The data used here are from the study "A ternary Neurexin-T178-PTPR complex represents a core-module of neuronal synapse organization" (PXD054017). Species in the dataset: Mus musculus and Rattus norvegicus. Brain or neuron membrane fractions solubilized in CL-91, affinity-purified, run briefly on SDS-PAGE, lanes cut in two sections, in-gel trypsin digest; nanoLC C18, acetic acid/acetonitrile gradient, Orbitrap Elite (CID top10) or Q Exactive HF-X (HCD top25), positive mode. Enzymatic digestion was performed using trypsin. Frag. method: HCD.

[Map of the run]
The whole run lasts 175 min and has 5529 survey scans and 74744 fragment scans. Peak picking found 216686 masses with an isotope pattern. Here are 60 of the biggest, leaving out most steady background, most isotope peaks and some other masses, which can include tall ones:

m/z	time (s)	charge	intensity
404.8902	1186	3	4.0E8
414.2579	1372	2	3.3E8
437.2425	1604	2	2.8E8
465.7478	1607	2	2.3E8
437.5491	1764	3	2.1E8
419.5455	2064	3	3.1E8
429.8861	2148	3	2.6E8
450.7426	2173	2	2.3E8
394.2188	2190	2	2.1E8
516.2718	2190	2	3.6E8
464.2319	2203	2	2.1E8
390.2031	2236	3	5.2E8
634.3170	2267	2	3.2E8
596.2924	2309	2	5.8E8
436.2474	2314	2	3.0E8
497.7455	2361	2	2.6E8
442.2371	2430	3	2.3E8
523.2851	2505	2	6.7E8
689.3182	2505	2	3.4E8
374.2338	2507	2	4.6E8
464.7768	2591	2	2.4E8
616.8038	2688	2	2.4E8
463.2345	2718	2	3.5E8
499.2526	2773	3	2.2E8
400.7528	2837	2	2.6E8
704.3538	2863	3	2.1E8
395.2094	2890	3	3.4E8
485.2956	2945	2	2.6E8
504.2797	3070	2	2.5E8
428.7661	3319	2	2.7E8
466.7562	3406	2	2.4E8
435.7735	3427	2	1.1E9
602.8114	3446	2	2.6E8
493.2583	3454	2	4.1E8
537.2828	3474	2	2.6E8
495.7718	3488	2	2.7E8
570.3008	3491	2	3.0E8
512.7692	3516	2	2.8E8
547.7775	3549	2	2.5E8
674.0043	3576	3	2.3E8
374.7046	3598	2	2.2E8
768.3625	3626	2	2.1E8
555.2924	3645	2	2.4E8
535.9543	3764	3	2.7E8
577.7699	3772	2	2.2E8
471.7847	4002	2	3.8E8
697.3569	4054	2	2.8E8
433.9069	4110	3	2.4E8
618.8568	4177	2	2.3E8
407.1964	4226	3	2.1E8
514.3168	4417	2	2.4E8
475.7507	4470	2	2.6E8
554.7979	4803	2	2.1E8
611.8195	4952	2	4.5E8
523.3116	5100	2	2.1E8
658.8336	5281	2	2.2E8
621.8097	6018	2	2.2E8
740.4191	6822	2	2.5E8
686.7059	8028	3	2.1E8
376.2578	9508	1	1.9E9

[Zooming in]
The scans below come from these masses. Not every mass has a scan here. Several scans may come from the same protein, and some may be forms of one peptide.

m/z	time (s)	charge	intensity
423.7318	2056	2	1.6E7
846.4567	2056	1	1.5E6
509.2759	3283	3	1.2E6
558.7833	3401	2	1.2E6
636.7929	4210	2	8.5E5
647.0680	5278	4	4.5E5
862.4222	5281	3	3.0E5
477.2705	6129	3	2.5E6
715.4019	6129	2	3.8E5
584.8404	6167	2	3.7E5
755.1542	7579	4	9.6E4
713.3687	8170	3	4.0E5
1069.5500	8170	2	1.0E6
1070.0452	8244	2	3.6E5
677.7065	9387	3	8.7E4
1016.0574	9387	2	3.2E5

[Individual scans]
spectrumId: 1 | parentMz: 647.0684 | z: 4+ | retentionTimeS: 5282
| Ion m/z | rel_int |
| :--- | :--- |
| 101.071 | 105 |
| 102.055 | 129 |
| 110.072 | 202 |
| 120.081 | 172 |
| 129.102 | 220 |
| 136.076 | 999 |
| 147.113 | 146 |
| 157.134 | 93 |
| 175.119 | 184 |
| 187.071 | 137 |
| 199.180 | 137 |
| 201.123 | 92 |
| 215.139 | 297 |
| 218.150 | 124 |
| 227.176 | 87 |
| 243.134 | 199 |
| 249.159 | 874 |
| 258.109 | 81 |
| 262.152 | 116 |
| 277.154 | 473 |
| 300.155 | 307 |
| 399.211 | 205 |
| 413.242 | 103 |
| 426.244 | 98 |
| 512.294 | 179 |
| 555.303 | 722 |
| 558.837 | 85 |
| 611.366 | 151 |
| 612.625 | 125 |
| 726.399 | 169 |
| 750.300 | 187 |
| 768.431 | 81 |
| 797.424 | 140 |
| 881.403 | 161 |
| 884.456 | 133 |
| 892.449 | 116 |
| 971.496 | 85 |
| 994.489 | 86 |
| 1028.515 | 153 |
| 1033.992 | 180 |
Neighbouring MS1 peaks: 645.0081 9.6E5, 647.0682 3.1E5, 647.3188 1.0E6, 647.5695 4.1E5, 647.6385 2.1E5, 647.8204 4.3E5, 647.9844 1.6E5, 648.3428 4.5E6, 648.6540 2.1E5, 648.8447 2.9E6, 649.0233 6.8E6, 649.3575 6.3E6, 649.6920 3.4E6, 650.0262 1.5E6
Proposed sequence: YLLEGTAETHELAEGSSADVLHSR
Posterior probability: 0.99
Source protein: Intermembrane lipid transfer protein VPS13C (Vps13c, Q8BX70)
Interpreted peaks:
  102.06 imm. E
  110.07 imm. H
  136.08 imm. Y
  175.12 y1
  187.07 internal-EG
  199.18 internal-LL-CO
  215.14 internal-LE-CO
  227.18 internal-LL
  243.13 internal-LE
  249.16 a2
  258.11 internal-AEG
  262.15 y2
  277.15 b2
  300.16 internal-LEG
  399.21 y3
  413.24 internal-LLEG
  512.29 y4
  611.37 y5
  726.40 y6
  797.42 y7
  884.46 y8
  971.50 y9
  1028.52 y10
  1033.99 y20++

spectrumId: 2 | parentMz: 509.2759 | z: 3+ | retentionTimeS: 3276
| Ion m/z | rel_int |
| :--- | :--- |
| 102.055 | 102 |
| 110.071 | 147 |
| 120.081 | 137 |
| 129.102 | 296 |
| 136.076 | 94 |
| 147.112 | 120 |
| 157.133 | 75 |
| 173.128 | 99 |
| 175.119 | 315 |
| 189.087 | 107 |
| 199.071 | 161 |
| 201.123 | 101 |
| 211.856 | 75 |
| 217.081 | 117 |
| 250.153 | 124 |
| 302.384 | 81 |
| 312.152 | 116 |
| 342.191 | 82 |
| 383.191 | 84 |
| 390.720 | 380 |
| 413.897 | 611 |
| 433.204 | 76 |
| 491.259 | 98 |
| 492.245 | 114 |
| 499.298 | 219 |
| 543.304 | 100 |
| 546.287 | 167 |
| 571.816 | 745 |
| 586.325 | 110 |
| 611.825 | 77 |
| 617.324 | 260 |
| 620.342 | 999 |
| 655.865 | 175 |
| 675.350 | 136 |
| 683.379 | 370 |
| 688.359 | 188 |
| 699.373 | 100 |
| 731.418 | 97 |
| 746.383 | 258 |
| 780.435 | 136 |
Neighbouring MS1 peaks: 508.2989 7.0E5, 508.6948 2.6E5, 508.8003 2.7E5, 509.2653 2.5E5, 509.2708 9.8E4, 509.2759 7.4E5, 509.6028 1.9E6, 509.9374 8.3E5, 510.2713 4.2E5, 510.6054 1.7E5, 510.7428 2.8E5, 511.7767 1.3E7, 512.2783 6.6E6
Proposed sequence: KEFGGVGAPPSPGVAR
Posterior probability: 0.90
Source protein: Synaptojanin-1 (Synj1, Q8CHC4)
Interpreted peaks:
  102.06 imm. E
  120.08 imm. F
  175.12 y1
  250.15 y5++
  342.19 y7++
  390.72 y8++
  499.30 y5
  586.33 y6
  675.35 b7
  683.38 y7
  699.37 y15++
  746.38 b8
  780.44 y8

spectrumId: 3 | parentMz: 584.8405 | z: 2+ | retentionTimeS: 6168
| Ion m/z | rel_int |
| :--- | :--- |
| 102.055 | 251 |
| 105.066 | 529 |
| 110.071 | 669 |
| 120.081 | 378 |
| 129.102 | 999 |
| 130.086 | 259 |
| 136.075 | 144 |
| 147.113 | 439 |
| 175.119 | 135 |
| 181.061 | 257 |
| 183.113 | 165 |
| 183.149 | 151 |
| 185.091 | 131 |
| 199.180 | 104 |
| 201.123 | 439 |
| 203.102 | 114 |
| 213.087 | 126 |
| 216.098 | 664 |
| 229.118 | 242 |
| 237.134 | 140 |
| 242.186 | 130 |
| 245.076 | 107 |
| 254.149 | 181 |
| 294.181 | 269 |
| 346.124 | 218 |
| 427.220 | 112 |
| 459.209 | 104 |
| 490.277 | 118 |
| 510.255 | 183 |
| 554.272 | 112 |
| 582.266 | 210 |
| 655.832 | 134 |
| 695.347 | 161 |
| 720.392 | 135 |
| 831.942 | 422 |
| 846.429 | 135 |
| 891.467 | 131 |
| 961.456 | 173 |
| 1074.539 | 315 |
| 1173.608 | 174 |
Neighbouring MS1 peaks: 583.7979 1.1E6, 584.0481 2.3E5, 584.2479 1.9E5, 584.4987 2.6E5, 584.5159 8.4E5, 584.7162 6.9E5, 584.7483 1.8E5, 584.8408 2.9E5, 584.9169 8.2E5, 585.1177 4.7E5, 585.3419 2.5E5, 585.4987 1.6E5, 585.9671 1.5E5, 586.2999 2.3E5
Proposed sequence: [-17.0265]-QYVAHILTLK
Posterior probability: 0.90
Source protein: Intermembrane lipid transfer protein VPS13C (Vps13c, Q8BX70)
Interpreted peaks:
  110.07 imm. H
  129.10 y1-H2O
  130.09 y1-NH3
  136.08 imm. Y
  147.11 y1
  242.19 y2-H2O
  554.27 a5
  582.27 b5
  695.35 b6
  891.47 b8-H2O

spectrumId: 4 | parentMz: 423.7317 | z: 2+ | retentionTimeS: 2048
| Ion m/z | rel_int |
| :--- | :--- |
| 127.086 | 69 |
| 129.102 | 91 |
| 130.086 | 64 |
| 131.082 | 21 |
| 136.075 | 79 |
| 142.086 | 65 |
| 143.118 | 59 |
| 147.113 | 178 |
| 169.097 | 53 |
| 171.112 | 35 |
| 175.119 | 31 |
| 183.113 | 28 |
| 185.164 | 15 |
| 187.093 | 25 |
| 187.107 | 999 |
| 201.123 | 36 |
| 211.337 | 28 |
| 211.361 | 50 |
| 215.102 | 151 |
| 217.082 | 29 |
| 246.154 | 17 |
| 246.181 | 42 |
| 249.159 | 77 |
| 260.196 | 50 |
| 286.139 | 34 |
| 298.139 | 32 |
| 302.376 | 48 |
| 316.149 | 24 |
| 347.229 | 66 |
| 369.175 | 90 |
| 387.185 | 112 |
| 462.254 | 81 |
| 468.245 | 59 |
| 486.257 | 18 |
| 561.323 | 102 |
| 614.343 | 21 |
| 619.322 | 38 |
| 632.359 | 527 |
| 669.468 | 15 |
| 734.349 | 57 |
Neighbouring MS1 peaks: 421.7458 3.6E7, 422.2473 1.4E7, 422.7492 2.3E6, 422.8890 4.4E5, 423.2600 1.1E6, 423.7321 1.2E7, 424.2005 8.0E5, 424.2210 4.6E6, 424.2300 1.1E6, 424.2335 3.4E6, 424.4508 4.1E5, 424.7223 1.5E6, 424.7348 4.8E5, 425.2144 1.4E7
Proposed sequence: DVAVDTVK
Posterior probability: 0.95
Source protein: Synaptojanin-1 (Synj1, Q8CHC4)
Interpreted peaks:
  129.10 y1-H2O
  130.09 y1-NH3
  143.12 internal-VA-CO
  147.11 y1
  171.11 internal-VA
  183.11 internal-TV-H2O
  187.11 a2
  201.12 internal-TV
  215.10 b2
  217.08 internal-DT
  246.18 y2
  286.14 b3
  298.14 internal-VDT-H2O
  316.15 internal-VDT
  347.23 y3
  387.19 internal-AVDT
  462.25 y4
  561.32 y5
  632.36 y6

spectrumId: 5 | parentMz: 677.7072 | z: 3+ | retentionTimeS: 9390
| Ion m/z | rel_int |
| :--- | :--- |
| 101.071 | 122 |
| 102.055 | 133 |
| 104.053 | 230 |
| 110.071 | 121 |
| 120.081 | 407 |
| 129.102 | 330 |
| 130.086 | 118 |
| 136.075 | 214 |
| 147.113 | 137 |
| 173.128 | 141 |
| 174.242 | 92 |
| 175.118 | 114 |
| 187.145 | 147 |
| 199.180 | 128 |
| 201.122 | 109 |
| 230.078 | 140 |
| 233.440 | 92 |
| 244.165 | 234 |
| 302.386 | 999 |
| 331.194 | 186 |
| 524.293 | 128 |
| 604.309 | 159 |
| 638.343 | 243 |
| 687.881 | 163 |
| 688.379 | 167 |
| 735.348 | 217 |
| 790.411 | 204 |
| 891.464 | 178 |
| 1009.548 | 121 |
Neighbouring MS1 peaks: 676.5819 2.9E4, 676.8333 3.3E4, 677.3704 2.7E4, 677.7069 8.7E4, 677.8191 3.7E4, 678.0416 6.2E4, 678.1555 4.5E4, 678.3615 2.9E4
Proposed sequence: ISPIILNTVMTIMAAMSPK
Posterior probability: 0.90
Source protein: Intermembrane lipid transfer protein VPS13C (Vps13c, Q8BX70)
Interpreted peaks:
  104.05 imm. M
  129.10 y1-H2O
  130.09 y1-NH3
  147.11 y1
  173.13 a2
  201.12 b2
  244.17 y2
  331.19 y3
  604.31 y6
  735.35 y7

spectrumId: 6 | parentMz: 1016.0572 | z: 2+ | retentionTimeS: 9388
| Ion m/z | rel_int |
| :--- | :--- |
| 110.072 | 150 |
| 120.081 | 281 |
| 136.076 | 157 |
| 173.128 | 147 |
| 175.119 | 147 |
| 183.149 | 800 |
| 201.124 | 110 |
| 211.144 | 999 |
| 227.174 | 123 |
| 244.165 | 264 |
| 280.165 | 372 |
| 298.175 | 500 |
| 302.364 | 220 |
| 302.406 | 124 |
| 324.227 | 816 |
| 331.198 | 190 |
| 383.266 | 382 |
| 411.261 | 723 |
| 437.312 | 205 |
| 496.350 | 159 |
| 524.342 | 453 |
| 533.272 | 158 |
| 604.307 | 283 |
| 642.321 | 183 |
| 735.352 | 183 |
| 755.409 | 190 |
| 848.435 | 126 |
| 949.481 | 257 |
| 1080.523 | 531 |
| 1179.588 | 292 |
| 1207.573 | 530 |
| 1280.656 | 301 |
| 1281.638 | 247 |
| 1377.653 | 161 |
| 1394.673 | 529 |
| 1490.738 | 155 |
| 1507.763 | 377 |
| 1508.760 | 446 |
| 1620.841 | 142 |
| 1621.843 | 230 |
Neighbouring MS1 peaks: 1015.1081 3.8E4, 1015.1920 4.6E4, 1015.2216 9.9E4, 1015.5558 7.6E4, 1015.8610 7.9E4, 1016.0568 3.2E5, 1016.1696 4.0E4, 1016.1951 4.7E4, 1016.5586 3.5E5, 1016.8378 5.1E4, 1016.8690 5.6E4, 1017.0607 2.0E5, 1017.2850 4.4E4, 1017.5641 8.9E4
Same neutral mass as scan 5, in a different charge state and at about the same time. Recurring here: scan 5's b2, y2, y3, y6 and y7.
Proposed sequence: ISPIILNTVMTIMAAMSPK
Posterior probability: 0.99
Source protein: Intermembrane lipid transfer protein VPS13C (Vps13c, Q8BX70)
Interpreted peaks:
  173.13 a2
  183.15 internal-PI-CO
  201.12 b2
  211.14 internal-PI
  227.17 internal-II
  244.17 y2
  280.17 b3-H2O
  298.18 b3
  324.23 internal-PII
  331.20 y3
  383.27 a4
  411.26 b4
  437.31 internal-PIIL
  496.35 a5
  524.34 b5
  533.27 y5
  604.31 y6
  735.35 y7
  848.44 y8
  949.48 y9
  1080.52 y10
  1179.59 y11
  1280.66 y12
  1377.65 y13-NH3
  1394.67 y13
  1490.74 y14-NH3
  1507.76 y14
  1508.76 y14 13C
  1620.84 y15
  1621.84 y15 13C

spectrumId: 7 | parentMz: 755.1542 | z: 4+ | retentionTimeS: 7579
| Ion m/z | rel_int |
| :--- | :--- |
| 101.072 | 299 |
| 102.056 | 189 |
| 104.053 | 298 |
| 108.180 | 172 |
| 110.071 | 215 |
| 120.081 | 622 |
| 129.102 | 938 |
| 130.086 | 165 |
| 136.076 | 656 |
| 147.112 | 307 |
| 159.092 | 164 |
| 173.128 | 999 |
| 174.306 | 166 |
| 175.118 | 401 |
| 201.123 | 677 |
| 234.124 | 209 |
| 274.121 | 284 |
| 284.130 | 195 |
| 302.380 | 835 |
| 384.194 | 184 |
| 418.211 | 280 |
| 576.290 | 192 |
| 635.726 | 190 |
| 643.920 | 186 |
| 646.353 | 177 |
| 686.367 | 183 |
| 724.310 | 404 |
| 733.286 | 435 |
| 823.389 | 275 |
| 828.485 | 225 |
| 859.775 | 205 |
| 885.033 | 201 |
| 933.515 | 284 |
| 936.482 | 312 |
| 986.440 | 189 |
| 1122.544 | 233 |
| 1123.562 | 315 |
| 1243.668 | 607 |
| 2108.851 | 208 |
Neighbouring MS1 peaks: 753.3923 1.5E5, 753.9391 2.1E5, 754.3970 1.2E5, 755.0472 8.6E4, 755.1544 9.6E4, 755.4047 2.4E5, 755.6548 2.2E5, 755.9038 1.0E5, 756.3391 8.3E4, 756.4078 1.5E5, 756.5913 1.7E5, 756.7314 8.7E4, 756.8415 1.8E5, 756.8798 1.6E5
Proposed sequence: TVLQADSPQHDVEILKPVNMLLC[+57.0215]IQR
Posterior probability: 0.90
Source protein: Intermembrane lipid transfer protein VPS13C (Vps13c, Q8BX70)
Interpreted peaks:
  101.07 imm. Q
  102.06 imm. E
  104.05 imm. M
  110.07 imm. H
  173.13 a2
  175.12 y1
  201.12 b2
  576.29 y4
  686.37 y11++
  933.52 y7
  936.48 b17++
  1243.67 y10

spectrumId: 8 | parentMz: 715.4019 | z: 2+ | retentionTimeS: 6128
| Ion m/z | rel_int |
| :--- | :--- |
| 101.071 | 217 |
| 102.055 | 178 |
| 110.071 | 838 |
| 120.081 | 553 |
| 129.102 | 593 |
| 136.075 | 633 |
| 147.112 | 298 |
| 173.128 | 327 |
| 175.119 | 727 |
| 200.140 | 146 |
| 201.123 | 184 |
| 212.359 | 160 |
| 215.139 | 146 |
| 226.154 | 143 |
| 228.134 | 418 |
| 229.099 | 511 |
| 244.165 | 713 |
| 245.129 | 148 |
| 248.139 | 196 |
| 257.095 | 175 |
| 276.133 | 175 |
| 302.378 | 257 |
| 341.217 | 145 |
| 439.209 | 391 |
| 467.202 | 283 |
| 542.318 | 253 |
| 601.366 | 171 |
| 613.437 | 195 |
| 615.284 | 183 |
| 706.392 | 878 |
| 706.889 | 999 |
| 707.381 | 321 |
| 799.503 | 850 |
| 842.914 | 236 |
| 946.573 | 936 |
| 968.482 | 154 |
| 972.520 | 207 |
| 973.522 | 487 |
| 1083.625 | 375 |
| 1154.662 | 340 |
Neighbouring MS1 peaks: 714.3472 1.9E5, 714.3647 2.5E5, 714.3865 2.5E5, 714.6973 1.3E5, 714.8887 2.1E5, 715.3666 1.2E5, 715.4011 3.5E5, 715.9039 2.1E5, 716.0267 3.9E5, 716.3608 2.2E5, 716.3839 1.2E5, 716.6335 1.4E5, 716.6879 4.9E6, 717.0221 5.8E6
Proposed sequence: QFAHFGEVILIR
Posterior probability: 0.99
Source protein: Synaptojanin-1 (Synj1, Q8CHC4)
Interpreted peaks:
  101.07 a1
  102.06 imm. E
  110.07 imm. H
  120.08 imm. F
  175.12 y1
  248.14 a2
  276.13 b2
  467.20 b4-NH3
  542.32 y9++
  613.44 y5
  706.39 precursor-H2O++
  706.89 precursor-NH3++
  707.38 precursor-NH3++ 13C
  799.50 y7
  946.57 y8
  1083.63 y9
  1154.66 y10

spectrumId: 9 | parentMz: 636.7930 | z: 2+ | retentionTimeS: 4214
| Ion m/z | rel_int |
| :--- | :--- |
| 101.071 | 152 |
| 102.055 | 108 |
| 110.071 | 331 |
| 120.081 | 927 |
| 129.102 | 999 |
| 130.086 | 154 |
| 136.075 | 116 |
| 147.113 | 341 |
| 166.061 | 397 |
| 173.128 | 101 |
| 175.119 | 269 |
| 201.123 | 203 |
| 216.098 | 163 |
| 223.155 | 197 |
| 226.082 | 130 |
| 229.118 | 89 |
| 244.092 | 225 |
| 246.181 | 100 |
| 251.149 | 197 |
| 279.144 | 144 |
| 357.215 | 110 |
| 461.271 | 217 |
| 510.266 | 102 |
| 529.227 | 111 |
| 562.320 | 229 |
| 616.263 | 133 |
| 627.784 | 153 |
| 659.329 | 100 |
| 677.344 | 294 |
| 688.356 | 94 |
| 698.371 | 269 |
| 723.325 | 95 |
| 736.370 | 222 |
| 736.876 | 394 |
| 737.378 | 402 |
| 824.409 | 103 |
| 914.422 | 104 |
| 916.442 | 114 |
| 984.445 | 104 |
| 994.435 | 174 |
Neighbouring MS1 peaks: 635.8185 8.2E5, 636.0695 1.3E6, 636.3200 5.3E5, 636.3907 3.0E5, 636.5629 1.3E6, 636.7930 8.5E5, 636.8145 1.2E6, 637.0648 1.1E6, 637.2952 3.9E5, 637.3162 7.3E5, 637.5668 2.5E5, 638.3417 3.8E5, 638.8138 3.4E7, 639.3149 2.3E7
Proposed sequence: [+27.9949]-HLEEEMSLEK
Posterior probability: 0.40
Source protein: Synaptojanin-1 (Synj1, Q8CHC4), if the peptide is right
Interpreted peaks:
  102.06 imm. E
  110.07 imm. H
  129.10 y1-H2O
  130.09 y1-NH3
  147.11 y1
  166.06 b1
  251.15 a2
  279.14 b2
  627.78 precursor-H2O++
  994.44 y8

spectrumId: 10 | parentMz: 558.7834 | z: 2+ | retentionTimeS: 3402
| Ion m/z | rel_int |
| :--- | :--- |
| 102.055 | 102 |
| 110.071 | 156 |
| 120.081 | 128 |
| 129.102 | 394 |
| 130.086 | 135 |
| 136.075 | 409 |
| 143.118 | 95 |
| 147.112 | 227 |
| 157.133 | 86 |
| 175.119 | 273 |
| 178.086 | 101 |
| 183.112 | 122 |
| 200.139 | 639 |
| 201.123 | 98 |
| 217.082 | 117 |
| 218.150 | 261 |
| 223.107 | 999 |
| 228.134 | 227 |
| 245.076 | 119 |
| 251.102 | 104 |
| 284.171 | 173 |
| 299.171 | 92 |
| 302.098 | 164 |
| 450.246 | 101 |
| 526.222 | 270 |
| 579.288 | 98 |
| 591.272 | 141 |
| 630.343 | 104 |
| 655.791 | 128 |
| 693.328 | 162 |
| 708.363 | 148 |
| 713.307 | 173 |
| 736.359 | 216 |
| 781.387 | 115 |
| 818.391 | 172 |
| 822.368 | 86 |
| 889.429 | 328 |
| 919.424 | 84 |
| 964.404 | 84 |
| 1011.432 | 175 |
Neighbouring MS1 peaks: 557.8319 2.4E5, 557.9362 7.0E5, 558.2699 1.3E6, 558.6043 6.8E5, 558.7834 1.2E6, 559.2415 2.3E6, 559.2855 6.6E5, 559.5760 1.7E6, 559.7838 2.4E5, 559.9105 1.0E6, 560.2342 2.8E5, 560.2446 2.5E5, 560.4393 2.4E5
Proposed sequence: NLAANWYHK
Posterior probability: 0.85
Source protein: Intermembrane lipid transfer protein VPS13C (Vps13c, Q8BX70)
Interpreted peaks:
  110.07 imm. H
  129.10 y1-H2O
  130.09 y1-NH3
  136.08 imm. Y
  147.11 y1
  200.14 a2
  228.13 b2
  284.17 y2
  299.17 b3
  818.39 y6
  889.43 y7

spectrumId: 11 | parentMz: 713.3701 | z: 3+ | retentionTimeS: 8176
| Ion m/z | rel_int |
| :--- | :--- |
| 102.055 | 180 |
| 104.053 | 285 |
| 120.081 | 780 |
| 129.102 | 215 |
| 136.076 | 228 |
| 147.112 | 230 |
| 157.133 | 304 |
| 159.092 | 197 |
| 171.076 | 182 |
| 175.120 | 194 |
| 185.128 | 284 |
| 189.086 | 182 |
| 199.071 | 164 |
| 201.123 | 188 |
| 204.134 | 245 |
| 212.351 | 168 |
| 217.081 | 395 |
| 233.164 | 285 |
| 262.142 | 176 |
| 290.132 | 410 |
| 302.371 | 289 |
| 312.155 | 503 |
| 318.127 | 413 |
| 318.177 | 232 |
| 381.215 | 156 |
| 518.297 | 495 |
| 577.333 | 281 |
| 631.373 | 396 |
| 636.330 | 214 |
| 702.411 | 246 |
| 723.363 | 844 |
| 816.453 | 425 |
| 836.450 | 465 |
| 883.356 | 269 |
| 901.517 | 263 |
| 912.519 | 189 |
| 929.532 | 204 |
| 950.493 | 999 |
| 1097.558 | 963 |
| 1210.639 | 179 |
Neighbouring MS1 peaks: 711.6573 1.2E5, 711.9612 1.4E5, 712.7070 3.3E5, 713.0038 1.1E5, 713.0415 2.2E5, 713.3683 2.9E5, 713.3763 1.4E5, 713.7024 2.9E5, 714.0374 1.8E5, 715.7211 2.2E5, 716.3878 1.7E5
Proposed sequence: MWVTFLEGSSALNALSLNGK
Posterior probability: 0.90
Source protein: Synaptojanin-1 (Synj1, Q8CHC4)
Interpreted peaks:
  102.06 imm. E
  104.05 imm. M
  120.08 imm. F
  129.10 y1-H2O
  147.11 y1
  159.09 imm. W
  204.13 y2
  290.13 a2
  318.13 b2
  318.18 y3
  518.30 y5
  631.37 y6
  702.41 y7
  816.45 y8
  912.52 y9-NH3
  929.53 y9

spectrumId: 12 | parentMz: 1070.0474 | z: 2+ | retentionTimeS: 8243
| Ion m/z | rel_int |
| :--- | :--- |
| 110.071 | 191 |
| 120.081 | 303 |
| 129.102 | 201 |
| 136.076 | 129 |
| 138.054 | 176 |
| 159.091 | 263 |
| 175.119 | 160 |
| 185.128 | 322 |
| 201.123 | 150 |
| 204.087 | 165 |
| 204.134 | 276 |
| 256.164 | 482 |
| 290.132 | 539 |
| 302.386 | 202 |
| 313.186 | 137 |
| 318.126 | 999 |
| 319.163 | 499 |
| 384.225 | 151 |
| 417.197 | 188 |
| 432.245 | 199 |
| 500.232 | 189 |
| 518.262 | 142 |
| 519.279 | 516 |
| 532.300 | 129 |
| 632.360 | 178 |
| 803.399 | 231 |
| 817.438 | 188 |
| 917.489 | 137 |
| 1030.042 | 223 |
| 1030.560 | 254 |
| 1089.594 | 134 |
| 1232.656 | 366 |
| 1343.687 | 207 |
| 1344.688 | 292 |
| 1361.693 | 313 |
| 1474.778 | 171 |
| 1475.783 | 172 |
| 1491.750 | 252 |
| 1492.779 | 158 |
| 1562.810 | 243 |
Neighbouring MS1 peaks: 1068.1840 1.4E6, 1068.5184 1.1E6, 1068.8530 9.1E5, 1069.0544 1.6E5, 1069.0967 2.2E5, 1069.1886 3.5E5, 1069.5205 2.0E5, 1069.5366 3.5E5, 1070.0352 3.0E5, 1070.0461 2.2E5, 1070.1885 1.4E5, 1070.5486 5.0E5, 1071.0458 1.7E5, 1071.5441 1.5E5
Against scan 11, the neutral mass is about 0.99 Da heavier. The peaks in common include that scan's b2 and y2. Shifted by that mass: that scan's y3 to 319.16, y5 to 519.28, y6 to 632.36, y8 to 817.44.
Proposed sequence: MWVTFLEGSSALNALSLN[+0.9840]GK
Posterior probability: 0.99
Source protein: Synaptojanin-1 (Synj1, Q8CHC4)
Interpreted peaks:
  120.08 imm. F
  129.10 y1-H2O
  159.09 imm. W
  185.13 internal-AL
  201.12 internal-VT
  204.13 y2
  290.13 a2
  318.13 b2
  319.16 y3
  417.20 b3
  432.25 y4
  500.23 b4-H2O
  519.28 y5
  632.36 y6
  817.44 y8
  1232.66 y13
  1343.69 y14-H2O
  1344.69 y14-NH3
  1361.69 y14
  1474.78 y15
  1475.78 y15 13C

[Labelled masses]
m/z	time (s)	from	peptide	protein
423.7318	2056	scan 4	DVAVDTVK	Synj1
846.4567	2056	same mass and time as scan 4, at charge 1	DVAVDTVK	Synj1
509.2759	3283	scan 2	KEFGGVGAPPSPGVAR	Synj1
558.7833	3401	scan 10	NLAANWYHK	Vps13c
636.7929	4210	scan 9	[+27.9949]-HLEEEMSLEK (only a guess)	Synj1, if the peptide is right
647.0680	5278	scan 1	YLLEGTAETHELAEGSSADVLHSR	Vps13c
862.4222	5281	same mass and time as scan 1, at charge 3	YLLEGTAETHELAEGSSADVLHSR	Vps13c
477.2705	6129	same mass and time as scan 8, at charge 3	QFAHFGEVILIR	Synj1
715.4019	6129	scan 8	QFAHFGEVILIR	Synj1
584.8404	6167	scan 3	[-17.0265]-QYVAHILTLK	Vps13c
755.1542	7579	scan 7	TVLQADSPQHDVEILKPVNMLLC[+57.0215]IQR	Vps13c
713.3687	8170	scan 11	MWVTFLEGSSALNALSLNGK	Synj1
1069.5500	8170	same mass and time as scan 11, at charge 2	MWVTFLEGSSALNALSLNGK	Synj1
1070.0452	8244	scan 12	MWVTFLEGSSALNALSLN[+0.9840]GK	Synj1
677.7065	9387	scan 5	ISPIILNTVMTIMAAMSPK	Vps13c
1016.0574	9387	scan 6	ISPIILNTVMTIMAAMSPK	Vps13c

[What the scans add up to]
- Scans 1, 3, 5, 6, 7 and 10: 5 peptides of Intermembrane lipid transfer protein VPS13C (Vps13c, Q8BX70). These scans cover residues 525-534, 1328-1336, 1816-1841, 2199-2217 and 2677-2700 of its 3748 residues.
- Scans 2, 4, 8, 11 and 12: 4 peptides of Synaptojanin-1 (Synj1, Q8CHC4). These scans cover residues 652-659, 921-932, 938-957 and 1137-1152 of its 1574 residues. Scan 9 may belong here too.